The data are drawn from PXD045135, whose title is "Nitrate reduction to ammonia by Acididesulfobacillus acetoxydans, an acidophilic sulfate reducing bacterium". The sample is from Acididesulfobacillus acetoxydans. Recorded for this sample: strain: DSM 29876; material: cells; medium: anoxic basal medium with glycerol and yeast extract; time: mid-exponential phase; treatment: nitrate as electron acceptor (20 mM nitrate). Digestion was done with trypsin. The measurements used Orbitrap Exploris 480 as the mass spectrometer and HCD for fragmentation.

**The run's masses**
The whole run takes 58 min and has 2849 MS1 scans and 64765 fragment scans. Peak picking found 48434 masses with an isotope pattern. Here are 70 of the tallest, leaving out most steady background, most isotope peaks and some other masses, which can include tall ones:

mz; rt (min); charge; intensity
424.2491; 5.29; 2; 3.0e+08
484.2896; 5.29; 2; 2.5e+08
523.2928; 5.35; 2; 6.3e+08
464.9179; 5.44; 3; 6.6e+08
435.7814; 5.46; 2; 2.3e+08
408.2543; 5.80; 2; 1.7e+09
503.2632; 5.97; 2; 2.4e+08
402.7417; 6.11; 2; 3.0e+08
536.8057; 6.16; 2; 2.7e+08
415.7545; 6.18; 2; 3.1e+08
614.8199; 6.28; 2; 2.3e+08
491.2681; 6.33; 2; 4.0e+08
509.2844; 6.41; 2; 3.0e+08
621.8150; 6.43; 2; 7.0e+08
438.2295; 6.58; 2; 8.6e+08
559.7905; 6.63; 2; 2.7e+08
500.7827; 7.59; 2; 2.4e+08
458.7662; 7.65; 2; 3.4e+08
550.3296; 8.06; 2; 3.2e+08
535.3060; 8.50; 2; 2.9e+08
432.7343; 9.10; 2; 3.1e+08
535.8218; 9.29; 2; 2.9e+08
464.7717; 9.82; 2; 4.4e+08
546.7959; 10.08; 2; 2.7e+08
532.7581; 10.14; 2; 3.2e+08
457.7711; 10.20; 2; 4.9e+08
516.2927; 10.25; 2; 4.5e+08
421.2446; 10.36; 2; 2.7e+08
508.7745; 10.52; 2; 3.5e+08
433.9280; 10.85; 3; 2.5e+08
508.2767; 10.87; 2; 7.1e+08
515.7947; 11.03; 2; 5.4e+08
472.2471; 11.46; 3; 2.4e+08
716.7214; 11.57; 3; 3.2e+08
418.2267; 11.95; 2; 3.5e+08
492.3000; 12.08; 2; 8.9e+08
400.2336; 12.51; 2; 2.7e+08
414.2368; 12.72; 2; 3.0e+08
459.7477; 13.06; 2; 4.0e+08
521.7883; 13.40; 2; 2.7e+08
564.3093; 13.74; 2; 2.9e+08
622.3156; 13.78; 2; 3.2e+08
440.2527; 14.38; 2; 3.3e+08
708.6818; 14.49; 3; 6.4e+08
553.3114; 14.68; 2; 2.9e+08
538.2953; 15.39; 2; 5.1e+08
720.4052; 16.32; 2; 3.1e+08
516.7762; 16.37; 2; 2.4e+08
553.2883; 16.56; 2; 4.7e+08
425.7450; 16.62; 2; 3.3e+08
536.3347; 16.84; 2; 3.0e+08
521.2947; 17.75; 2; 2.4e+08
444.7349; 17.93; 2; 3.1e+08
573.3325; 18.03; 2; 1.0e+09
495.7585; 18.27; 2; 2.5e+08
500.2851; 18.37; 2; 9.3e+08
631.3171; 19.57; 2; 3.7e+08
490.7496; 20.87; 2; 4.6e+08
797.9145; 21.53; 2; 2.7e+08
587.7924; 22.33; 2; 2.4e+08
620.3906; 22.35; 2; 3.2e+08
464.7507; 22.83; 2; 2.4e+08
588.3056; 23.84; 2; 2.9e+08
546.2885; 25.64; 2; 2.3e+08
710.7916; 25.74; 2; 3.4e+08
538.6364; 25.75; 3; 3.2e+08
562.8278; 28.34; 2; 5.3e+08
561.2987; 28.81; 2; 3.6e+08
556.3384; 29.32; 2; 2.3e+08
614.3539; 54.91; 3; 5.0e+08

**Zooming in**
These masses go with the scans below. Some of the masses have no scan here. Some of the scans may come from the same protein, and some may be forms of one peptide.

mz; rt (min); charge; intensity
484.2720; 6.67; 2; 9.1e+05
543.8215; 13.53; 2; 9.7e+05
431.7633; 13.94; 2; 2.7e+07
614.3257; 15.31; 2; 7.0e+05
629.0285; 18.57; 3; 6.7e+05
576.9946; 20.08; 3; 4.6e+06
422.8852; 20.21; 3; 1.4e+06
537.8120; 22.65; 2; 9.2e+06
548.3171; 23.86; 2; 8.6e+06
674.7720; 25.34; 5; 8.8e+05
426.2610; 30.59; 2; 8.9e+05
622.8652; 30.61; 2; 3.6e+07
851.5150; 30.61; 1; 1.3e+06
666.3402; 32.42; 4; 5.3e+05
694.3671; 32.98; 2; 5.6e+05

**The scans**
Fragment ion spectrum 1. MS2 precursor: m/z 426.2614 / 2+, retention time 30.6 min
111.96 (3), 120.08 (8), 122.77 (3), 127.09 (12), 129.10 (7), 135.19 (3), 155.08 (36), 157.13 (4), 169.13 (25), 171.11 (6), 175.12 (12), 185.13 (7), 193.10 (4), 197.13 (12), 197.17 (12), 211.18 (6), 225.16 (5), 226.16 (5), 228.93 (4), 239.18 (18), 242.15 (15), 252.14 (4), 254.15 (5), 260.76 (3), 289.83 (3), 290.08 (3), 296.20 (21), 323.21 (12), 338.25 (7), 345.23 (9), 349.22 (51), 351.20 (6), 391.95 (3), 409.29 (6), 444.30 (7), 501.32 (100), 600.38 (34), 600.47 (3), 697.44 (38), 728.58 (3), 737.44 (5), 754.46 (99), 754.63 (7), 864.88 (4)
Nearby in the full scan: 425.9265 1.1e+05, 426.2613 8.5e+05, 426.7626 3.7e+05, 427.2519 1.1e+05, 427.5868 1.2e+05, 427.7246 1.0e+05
Matched peaks: y5 at 501.32 | y8 at 754.46 | y7++ at 349.22 | y7 at 697.44 | b2 at 155.08 | y6 at 600.38 | internal PV-CO at 169.13 | a4 at 323.21 | y1 at 175.12 | a2 at 127.09 | internal PV at 197.13 | y3 at 345.23 | y4 at 444.30 | internal VA at 171.11 | b4 at 351.20 | y8-NH3 at 737.44 | internal GPV at 254.15 | b3 at 252.14
Peptide candidates:
- PGPVGVVAR	99%
Protein: Succinate--CoA ligase [ADP-forming] subunit alpha (sucD, A0A8S0VX09)

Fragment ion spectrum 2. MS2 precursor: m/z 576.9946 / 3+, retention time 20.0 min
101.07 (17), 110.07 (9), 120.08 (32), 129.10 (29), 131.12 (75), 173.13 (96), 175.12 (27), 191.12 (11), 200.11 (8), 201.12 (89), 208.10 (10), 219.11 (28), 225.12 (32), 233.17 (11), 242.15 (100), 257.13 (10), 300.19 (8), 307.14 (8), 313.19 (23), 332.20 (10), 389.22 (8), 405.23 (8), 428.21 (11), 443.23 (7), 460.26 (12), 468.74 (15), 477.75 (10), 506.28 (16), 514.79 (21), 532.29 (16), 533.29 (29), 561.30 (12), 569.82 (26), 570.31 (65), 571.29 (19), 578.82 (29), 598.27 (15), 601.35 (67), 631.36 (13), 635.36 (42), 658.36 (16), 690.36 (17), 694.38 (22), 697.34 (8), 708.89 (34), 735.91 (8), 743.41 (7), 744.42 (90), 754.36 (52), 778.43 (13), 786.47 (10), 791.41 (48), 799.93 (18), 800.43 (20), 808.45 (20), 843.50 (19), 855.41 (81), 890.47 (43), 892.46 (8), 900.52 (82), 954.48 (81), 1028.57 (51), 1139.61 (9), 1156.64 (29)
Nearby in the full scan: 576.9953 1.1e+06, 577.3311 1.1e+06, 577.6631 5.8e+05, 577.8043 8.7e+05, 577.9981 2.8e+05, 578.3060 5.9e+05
Matched peaks: b2 at 242.15 | y14++ at 744.42 | y9 at 900.52 | y5 at 601.35 | y11-NH3++ at 570.31 | y10 at 1028.57 | y12++ at 635.36 | y13++ at 708.89 | b2-NH3 at 225.12 | F immonium at 120.08 | y11++ at 578.82 | y11 at 1156.64 | internal AF at 219.11 | y1 at 175.12 | b3 at 313.19 | y10++ at 514.79 | y15-NH3++ iso1 at 800.43 | y15++ at 808.45 | y8 at 843.50 | y15-NH3++ at 799.93 | Q immonium at 101.07 | y10-NH3++ at 506.28 | b4 at 460.26 | internal AF-CO at 191.12 | internal AFI at 332.20 | y7 at 786.47 | internal QQ at 257.13 | y11-NH3 at 1139.61 | y14-NH3++ at 735.91 | internal FIQ at 389.22 | y3 at 405.23 | internal QA at 200.11 | b4-NH3 at 443.23
Peptide candidates:
- LQAFIQQGGGKPVMVR	99%
Protein: N-acetylmuramoyl-L-alanine amidase (DEACI_0841, A0A8S0W6V9)
Looks chimeric with: TVVTGVEM[+15.9949]FR [z=2] - b2 at 201.12 | b3 at 300.19 | y4 at 598.27 | y5 at 697.34 | y6 at 754.36 | y7 at 855.41 | y8 at 954.48

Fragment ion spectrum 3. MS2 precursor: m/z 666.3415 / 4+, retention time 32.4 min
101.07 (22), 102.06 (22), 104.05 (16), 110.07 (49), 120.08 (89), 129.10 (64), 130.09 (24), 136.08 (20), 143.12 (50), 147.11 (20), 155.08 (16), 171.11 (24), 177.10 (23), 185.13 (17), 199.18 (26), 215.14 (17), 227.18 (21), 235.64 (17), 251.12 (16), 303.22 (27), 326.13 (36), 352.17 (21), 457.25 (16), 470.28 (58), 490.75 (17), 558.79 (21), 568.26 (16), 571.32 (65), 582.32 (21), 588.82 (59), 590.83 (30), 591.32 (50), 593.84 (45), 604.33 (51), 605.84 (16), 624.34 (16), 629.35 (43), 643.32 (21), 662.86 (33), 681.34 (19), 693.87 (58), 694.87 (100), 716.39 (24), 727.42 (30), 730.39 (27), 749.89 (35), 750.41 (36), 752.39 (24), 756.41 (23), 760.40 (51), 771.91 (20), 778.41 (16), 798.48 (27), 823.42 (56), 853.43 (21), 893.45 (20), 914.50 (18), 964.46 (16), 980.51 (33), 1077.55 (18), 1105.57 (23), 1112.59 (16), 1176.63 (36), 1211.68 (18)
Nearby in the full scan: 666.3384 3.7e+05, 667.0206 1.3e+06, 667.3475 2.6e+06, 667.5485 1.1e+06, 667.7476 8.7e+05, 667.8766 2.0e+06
Matched peaks: F immonium at 120.08 | y14++ at 693.87 | y7 at 760.40 | y12++ at 593.84 | y13++ at 629.35 | y15++ at 750.41 | y2 at 303.22 | E immonium at 102.06 | a2 at 101.07 | y11-NH3 at 1112.59 | M immonium at 104.05
Peptide candidates:
- AGEQVFGMDDLIEAGLAGKPSSADKR	60%
Protein: Ribonuclease M5 (rnmV, A0A8S0XUZ1), if the peptide is right
Looks chimeric with: MGHIELAAPVSHIWYFK [z=3] - y1 at 147.11 | b3 at 326.13 | y3 at 457.25 | b5 at 568.26 | b6 at 681.34 | y5 at 756.41 | b8 at 823.42 | y7 at 980.51 | y9 at 1176.63

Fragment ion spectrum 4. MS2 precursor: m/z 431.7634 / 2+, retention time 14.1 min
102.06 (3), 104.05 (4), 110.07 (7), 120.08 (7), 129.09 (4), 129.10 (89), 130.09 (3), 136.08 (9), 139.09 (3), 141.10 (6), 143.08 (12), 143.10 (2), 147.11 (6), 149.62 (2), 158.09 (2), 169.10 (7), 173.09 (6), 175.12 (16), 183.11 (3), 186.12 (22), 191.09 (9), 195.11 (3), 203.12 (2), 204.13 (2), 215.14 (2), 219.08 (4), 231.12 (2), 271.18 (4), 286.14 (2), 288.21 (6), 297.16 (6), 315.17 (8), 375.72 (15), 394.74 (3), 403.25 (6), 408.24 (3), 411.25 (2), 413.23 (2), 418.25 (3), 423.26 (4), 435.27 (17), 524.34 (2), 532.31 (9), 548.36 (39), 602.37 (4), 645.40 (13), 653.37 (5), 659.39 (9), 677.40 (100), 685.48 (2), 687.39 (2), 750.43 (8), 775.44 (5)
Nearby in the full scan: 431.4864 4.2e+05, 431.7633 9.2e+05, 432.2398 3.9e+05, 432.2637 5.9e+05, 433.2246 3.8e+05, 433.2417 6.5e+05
Matched peaks: y5 at 677.40 | y4 at 548.36 | b2 at 186.12 | y3 at 435.27 | y1 at 175.12 | y5-H2O at 659.39 | b3 at 315.17 | F immonium at 120.08 | b2-NH3 at 169.10 | y2 at 288.21 | b3-H2O at 297.16 | y6++ at 403.25 | y2-NH3 at 271.18 | E immonium at 102.06 | y6-NH3++ at 394.74 | y3-NH3 at 418.25 | y1-NH3 at 158.09
Peptide candidates:
- GKELFLR	99%
Protein: CaiB/baiF CoA-transferase protein C7orf10 homolog (DEACI_1916, A0A8S0WFQ5)

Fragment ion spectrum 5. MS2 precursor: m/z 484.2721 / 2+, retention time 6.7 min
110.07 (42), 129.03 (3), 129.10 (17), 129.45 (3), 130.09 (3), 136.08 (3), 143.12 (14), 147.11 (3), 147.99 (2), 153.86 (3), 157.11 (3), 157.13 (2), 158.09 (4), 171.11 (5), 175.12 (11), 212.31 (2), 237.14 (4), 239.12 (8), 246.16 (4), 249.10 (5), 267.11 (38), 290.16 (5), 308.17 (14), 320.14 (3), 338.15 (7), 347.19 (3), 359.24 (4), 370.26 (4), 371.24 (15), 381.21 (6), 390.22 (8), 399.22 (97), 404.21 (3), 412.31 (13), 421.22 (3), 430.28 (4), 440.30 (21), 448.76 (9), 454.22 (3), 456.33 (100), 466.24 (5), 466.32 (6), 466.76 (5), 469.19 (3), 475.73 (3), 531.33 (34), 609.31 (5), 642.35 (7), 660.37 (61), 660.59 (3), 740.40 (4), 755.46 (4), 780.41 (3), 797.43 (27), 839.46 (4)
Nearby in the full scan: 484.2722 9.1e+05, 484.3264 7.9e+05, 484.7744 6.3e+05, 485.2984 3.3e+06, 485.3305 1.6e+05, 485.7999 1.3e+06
Matched peaks: y7++ at 399.22 | y6 at 660.37 | H immonium at 110.07 | internal HE at 267.11 | y5 at 531.33 | y7 at 797.43 | a2 at 143.12 | b3 at 308.17 | y1 at 175.12 | y8++ at 448.76 | internal HE-CO at 239.12 | y7-H2O++ at 390.22 | y6-H2O at 642.35 | b3-H2O at 290.16 | internal HE-H2O at 249.10 | b2 at 171.11 | b6 at 609.31 | y4 at 430.28 | y1-NH3 at 158.09 | internal VH at 237.14 | y3 at 359.24 | y2 at 246.16 | y1-H2O at 157.11 | y7-NH3 at 780.41
Peptide candidates:
- AVHETALAR	99%
Protein: Ribonuclease M5 (rnmV, A0A8S0XUZ1)

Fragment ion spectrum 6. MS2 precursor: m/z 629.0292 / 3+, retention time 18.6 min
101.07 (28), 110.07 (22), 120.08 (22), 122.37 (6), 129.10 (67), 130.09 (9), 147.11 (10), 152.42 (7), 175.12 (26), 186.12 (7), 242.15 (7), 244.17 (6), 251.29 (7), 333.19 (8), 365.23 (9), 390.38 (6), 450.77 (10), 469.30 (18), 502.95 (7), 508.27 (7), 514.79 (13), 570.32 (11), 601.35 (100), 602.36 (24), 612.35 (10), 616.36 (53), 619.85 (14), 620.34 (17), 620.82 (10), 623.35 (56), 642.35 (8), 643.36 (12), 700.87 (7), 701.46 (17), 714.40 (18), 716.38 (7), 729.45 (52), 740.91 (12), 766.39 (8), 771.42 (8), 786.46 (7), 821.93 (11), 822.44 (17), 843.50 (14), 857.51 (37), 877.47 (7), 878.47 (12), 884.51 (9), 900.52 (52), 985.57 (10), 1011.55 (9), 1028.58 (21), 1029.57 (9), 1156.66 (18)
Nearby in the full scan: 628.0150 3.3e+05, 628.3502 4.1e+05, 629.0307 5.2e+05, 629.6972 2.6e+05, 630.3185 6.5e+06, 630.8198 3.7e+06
Relative to scan 2, the neutral mass is about 156.10 Da heavier. Recurring here: that scan's y1, y5, y7, y8, y9, y10 and y10++. Shifted by that mass: that scan's b3 to 469.30 (b4 here), b4 to 616.36 (b5 here).
Matched peaks: y5 at 601.35 | parent-NH3+++ at 623.35 | b5 at 616.36 | y9 at 900.52 | b6 at 729.45 | b7 at 857.51 | Q immonium at 101.07 | y1 at 175.12 | F immonium at 120.08 | y10 at 1028.58 | b4 at 469.30 | a6 at 701.46 | y8 at 843.50 | y10++ at 514.79 | b14++ at 740.91 | b11-NH3++ at 570.32 | b8 at 985.57 | y9++ at 450.77 | y10-NH3 at 1011.55 | b6++ at 365.23 | internal LQ at 242.15 | internal GK at 186.12 | y7 at 786.46
Peptide candidates:
- RLQAFIQQGGGKPVMVR	99%
Protein: N-acetylmuramoyl-L-alanine amidase (DEACI_0841, A0A8S0W6V9)

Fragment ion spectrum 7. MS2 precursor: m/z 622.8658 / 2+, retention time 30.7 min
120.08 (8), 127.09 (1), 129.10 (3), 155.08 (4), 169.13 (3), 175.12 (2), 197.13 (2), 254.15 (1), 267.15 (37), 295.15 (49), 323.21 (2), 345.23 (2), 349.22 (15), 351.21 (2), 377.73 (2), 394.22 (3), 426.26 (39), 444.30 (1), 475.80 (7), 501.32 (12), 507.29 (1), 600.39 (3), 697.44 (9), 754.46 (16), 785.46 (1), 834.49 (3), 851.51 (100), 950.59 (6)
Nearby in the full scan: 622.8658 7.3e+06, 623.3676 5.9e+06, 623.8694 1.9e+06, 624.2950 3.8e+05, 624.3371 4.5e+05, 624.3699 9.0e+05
Compared with scan 1, this peptide measures about 393.21 Da heavier. The two peak together, so the shorter may have broken off the longer in the ion source. The peaks in common include that scan's y1, y3, y4, y5, y6, y7, y7++ and y8.
Matched peaks: y9 at 851.51 | b2 at 295.15 | y9++ at 426.26 | a2 at 267.15 | y8 at 754.46 | y7++ at 349.22 | y5 at 501.32 | y7 at 697.44 | F immonium at 120.08 | y10++ at 475.80 | y10 at 950.59 | internal PG at 155.08 | internal VP-CO at 169.13 | y6 at 600.39 | b3 at 394.22 | y9-NH3 at 834.49 | internal VPGP at 351.21 | y8++ at 377.73 | y3 at 345.23 | y1 at 175.12 | internal VP at 197.13 | internal PG-CO at 127.09 | internal PGPVGV at 507.29 | y4 at 444.30 | internal VPG at 254.15
Peptide candidates:
- FFVPGPVGVVAR	99%
Protein: Succinate--CoA ligase [ADP-forming] subunit alpha (sucD, A0A8S0VX09)

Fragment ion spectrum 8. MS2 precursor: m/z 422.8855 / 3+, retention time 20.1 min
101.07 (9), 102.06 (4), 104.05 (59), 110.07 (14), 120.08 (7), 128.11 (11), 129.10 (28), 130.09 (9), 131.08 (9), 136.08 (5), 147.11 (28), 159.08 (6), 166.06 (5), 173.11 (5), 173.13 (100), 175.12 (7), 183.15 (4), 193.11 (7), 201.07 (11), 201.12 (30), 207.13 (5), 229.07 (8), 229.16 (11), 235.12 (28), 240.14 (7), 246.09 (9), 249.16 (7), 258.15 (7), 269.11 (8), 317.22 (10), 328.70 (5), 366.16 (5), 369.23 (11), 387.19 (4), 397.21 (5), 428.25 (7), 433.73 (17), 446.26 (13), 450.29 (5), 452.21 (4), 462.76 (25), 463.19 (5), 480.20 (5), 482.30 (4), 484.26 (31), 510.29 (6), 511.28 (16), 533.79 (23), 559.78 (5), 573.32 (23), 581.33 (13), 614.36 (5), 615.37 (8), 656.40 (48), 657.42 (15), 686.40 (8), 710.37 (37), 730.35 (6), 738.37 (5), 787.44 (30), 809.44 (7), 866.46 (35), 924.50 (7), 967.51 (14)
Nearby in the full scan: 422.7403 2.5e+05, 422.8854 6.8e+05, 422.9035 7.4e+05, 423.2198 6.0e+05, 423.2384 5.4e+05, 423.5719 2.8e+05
Matched peaks: M immonium at 104.05 | y6 at 656.40 | y7 at 787.44 | y1 at 147.11 | y1-H2O at 129.10 | y8++ at 462.76 | y9++ at 511.28 | H immonium at 110.07 | y4 at 446.26 | y3 at 317.22 | b2 at 246.09 | y1-NH3 at 130.09 | b2-NH3 at 229.07 | y4-H2O at 428.25 | y8 at 924.50 | internal PLEGL at 510.29 | y6++ at 328.70 | internal PHM at 366.16 | b4-NH3 at 463.19 | y10-NH3++ at 559.78 | internal PLEG at 397.21 | b4 at 480.20 | E immonium at 102.06 | a4 at 452.21
Peptide candidates:
- MNPHMPLEGLK	99%
Protein: CaiB/baiF CoA-transferase protein C7orf10 homolog (DEACI_1916, A0A8S0WFQ5)
Looks chimeric with: TVVTGVEMFRK [z=3] - b2 at 201.12 | y4 at 581.33 | y5 at 710.37 | y6 at 809.44 | y7 at 866.46 | y8 at 967.51

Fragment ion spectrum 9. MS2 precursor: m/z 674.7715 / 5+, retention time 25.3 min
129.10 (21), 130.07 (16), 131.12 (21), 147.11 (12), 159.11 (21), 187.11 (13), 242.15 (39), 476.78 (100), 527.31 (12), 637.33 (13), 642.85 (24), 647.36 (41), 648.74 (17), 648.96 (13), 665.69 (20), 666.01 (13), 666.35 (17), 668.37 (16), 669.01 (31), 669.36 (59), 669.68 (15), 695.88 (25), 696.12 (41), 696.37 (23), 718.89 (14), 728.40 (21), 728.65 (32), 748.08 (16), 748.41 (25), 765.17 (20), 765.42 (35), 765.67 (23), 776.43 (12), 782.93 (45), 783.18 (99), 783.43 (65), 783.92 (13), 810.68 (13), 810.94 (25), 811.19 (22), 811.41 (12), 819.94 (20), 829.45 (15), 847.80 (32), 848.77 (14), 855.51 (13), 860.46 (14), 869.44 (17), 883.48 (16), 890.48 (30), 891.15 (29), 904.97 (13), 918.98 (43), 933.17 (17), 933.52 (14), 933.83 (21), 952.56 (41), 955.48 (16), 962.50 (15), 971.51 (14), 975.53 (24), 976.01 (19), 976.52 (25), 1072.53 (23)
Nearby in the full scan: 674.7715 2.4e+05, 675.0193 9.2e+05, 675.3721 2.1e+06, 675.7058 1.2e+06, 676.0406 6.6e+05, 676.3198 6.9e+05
Matched peaks: b2 at 242.15 | y24+++ at 847.80 | y25+++ at 890.48 | y20+++ iso1 at 748.41 | b18-NH3++ at 976.52 | b14++ at 728.40 | b18-H2O++ at 976.01 | y26+++ at 933.17 | y20+++ at 748.08
Peptide candidates:
- LQAFIQQGGGKPVMVREEDKDLGTASGLLRR	60%
Protein: N-acetylmuramoyl-L-alanine amidase (DEACI_0841, A0A8S0W6V9), if the peptide is right

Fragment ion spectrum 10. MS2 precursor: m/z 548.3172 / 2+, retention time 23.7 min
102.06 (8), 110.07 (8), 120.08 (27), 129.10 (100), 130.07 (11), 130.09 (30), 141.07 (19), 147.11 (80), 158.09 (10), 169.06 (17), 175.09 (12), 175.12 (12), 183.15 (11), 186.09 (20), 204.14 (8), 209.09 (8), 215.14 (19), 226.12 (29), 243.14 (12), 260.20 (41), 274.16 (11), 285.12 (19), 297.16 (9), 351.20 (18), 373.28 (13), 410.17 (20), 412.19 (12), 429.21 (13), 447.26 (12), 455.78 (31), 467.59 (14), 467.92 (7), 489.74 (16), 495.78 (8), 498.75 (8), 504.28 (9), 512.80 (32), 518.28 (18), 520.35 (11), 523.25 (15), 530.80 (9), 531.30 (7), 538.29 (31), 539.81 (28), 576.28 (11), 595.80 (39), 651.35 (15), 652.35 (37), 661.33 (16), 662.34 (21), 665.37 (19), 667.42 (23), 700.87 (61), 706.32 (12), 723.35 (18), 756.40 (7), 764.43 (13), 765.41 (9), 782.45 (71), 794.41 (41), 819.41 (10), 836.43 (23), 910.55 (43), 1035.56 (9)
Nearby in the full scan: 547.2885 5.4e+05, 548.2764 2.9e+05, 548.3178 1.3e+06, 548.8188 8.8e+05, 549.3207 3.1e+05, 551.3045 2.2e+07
Matched peaks: y1-H2O at 129.10 | y1 at 147.11 | y6 at 782.45 | y7 at 910.55 | y2 at 260.20 | y8++ at 512.80 | y7++ at 455.78 | y1-NH3 at 130.09 | parent-NH3++ at 539.81 | F immonium at 120.08 | y5 at 667.42 | internal DFF at 410.17 | b2 at 186.09 | b6 at 723.35 | b2-NH3 at 169.06 | b4 at 429.21 | y6-H2O at 764.43 | y3 at 373.28 | y7-NH3++ at 447.26 | b4-NH3 at 412.19 | b6-NH3 at 706.32 | y4 at 520.35 | b5 at 576.28 | b7-NH3 at 819.41 | a2 at 158.09 | b3-NH3 at 297.16 | y8-NH3++ at 504.28
Peptide candidates:
- ANKDFFILK	99%
Protein: N-acetylmuramoyl-L-alanine amidase (DEACI_0841, A0A8S0W6V9)

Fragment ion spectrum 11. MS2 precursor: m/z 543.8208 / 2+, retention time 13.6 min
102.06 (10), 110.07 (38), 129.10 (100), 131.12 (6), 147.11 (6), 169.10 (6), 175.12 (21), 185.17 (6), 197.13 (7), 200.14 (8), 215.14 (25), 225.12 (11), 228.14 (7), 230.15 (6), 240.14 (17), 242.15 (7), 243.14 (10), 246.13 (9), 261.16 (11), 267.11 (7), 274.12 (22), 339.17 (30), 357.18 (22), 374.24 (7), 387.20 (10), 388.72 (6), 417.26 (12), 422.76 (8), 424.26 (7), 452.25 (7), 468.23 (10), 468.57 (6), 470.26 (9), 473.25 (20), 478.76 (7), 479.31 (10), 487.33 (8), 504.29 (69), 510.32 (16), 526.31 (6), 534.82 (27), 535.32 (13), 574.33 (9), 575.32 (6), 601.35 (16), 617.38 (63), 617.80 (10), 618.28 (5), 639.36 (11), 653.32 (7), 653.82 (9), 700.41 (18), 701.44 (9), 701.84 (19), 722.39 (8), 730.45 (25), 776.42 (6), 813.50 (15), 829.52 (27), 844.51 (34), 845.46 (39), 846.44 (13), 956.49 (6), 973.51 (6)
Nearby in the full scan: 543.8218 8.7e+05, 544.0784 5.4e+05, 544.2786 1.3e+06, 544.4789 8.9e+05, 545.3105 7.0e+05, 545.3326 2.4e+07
Matched peaks: y5 at 504.29 | y6 at 617.38 | y8 at 844.51 | b3-H2O at 339.17 | a2 at 215.14 | b3 at 357.18 | y1 at 175.12 | y4 at 417.26 | b2-H2O at 225.12 | b2 at 243.14 | a1 at 102.06 | b4 at 470.26 | y8++ at 422.76 | b4-H2O at 452.25
Peptide candidates:
- ELNLISGGKR	99%
Protein: N-acetylmuramoyl-L-alanine amidase (DEACI_0841, A0A8S0W6V9)
Looks chimeric with: SWLVKPNSR [z=2] - b2 at 274.12 | b3 at 387.20 | y4 at 473.25 | y5 at 601.35 | y6 at 700.41 | y7 at 813.50

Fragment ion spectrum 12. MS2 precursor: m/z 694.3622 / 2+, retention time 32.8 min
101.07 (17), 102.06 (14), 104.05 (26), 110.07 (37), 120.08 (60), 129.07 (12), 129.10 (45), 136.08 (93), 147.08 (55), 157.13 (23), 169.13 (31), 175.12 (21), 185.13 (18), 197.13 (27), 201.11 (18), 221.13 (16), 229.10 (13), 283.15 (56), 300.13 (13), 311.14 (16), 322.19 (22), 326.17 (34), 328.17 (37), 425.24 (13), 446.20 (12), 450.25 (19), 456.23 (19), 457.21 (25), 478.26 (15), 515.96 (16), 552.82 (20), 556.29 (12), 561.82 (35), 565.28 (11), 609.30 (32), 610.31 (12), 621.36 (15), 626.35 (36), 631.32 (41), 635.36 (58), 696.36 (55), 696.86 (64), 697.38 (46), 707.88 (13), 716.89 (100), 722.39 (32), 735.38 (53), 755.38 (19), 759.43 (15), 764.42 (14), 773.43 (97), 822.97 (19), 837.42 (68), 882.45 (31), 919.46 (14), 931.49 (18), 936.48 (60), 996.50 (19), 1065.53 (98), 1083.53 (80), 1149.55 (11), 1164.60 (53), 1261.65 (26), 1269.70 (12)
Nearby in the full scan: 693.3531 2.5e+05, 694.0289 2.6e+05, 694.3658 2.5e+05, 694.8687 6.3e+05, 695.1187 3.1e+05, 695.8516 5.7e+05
Matched peaks: y6 at 631.32 | y1 at 175.12 | a1 at 101.07 | E immonium at 102.06 | y5-H2O at 556.29
Peptide candidates:
- QK[+42.0106]GRASSGGREGR	55%
Protein: Succinate--CoA ligase [ADP-forming] subunit alpha (sucD, A0A8S0VX09), if the peptide is right

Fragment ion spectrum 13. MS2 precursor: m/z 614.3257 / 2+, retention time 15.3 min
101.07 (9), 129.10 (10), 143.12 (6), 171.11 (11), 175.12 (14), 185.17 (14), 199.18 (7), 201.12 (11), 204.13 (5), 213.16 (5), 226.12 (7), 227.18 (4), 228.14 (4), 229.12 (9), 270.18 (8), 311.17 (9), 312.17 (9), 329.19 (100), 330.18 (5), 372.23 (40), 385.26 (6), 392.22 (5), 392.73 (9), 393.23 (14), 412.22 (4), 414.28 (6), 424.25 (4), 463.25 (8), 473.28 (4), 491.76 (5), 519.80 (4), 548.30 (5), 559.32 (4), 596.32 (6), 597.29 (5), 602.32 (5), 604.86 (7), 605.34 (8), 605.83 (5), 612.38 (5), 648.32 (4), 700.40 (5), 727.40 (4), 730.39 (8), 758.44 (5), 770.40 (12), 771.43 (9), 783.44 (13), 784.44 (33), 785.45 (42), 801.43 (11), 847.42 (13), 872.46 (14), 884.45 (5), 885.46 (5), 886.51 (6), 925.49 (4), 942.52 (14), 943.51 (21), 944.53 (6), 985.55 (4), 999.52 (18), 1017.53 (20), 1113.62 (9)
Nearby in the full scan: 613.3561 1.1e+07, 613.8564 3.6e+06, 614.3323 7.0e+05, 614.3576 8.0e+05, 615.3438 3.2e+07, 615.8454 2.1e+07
Matched peaks: y9 at 999.52 | y8 at 942.52 | y1 at 175.12 | a2 at 201.12 | b2 at 229.12 | y3 at 385.26 | y5 at 612.38 | y6 at 727.40
Peptide candidates:
- VEGNTDNLPIR	90%
Protein: OmpA protein (DEACI_2045, A0A8S0VYM5)

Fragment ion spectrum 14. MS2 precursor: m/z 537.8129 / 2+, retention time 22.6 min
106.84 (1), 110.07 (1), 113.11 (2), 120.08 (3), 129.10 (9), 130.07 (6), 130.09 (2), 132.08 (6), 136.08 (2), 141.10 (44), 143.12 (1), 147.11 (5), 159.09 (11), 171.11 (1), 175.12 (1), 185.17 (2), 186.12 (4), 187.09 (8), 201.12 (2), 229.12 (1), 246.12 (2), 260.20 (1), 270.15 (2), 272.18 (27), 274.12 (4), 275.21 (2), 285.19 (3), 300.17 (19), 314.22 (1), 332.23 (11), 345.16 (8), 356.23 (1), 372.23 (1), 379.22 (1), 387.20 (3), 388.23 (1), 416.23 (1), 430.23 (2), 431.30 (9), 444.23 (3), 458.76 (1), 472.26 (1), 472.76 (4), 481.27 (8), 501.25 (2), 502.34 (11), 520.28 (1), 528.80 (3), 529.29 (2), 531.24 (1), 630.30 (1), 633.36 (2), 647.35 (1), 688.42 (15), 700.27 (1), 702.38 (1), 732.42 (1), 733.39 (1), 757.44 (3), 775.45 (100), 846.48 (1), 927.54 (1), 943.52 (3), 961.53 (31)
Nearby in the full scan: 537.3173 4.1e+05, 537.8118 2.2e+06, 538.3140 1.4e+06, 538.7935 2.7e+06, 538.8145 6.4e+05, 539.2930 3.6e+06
Matched peaks: y7 at 775.45 | y8 at 961.53 | a2 at 272.18 | b2 at 300.17 | y6 at 688.42 | y3 at 332.23 | W immonium at 159.09 | y5 at 502.34 | y1-H2O at 129.10 | y4 at 431.30 | y8++ at 481.27 | internal SWA at 345.16 | y1 at 147.11 | y8-NH3++ at 472.76 | internal WS at 274.12 | internal GK at 186.12 | internal SWAV at 444.23 | b3 at 387.20 | y8-H2O at 943.52 | parent-H2O++ at 528.80 | internal VGK at 285.19 | y7-H2O at 757.44 | parent-NH3++ at 529.29 | y2 at 275.21 | y1-NH3 at 130.09 | internal WS-CO at 246.12 | internal AVGK at 356.23 | internal AV at 171.11 | y7-H2O++ at 379.22 | y8-H2O++ at 472.26 | internal AV-CO at 143.12 | y7++ at 388.23
Peptide candidates:
- IWSWAVGKK	99%
Protein: N-acetylmuramoyl-L-alanine amidase (DEACI_0841, A0A8S0W6V9)

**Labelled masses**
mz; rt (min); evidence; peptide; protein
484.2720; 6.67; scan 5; AVHETALAR; rnmV
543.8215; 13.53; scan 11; ELNLISGGKR; N-acetylmuramoyl-L-alanine amidase (A0A8S0W6V9)
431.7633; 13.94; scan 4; GKELFLR; CaiB/baiF CoA-transferase protein C7orf10 homolog (A0A8S0WFQ5)
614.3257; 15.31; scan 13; VEGNTDNLPIR; OmpA protein (A0A8S0VYM5)
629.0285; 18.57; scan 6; RLQAFIQQGGGKPVMVR; N-acetylmuramoyl-L-alanine amidase (A0A8S0W6V9)
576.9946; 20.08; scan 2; LQAFIQQGGGKPVMVR; N-acetylmuramoyl-L-alanine amidase (A0A8S0W6V9)
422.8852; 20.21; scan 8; MNPHMPLEGLK; CaiB/baiF CoA-transferase protein C7orf10 homolog (A0A8S0WFQ5)
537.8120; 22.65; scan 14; IWSWAVGKK; N-acetylmuramoyl-L-alanine amidase (A0A8S0W6V9)
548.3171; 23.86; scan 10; ANKDFFILK; N-acetylmuramoyl-L-alanine amidase (A0A8S0W6V9)
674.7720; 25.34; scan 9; LQAFIQQGGGKPVMVREEDKDLGTASGLLRR (uncertain); N-acetylmuramoyl-L-alanine amidase (A0A8S0W6V9), if the peptide is right
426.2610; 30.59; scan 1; PGPVGVVAR; sucD
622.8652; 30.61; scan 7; FFVPGPVGVVAR; sucD
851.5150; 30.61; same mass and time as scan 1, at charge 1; PGPVGVVAR; sucD
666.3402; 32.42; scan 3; AGEQVFGMDDLIEAGLAGKPSSADKR (uncertain); rnmV, if the peptide is right
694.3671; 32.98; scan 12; QK[+42.0106]GRASSGGREGR (uncertain); sucD, if the peptide is right

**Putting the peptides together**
- Scans 1 and 7: 2 peptides of Succinate--CoA ligase [ADP-forming] subunit alpha (sucD, A0A8S0VX09). These scans cover residues 142-153 of its 309 residues. Scan 12 may belong here too.
- Scans 2, 6, 10, 11 and 14: 5 peptides of N-acetylmuramoyl-L-alanine amidase (DEACI_0841, A0A8S0W6V9). These scans cover residues 36-44, 77-93, 165-174 and 178-186 of its 241 residues. Scan 9 may belong here too.
- Scans 4 and 8: 2 peptides of CaiB/baiF CoA-transferase protein C7orf10 homolog (DEACI_1916, A0A8S0WFQ5). These scans cover residues 1-11 and 80-86 of its 400 residues.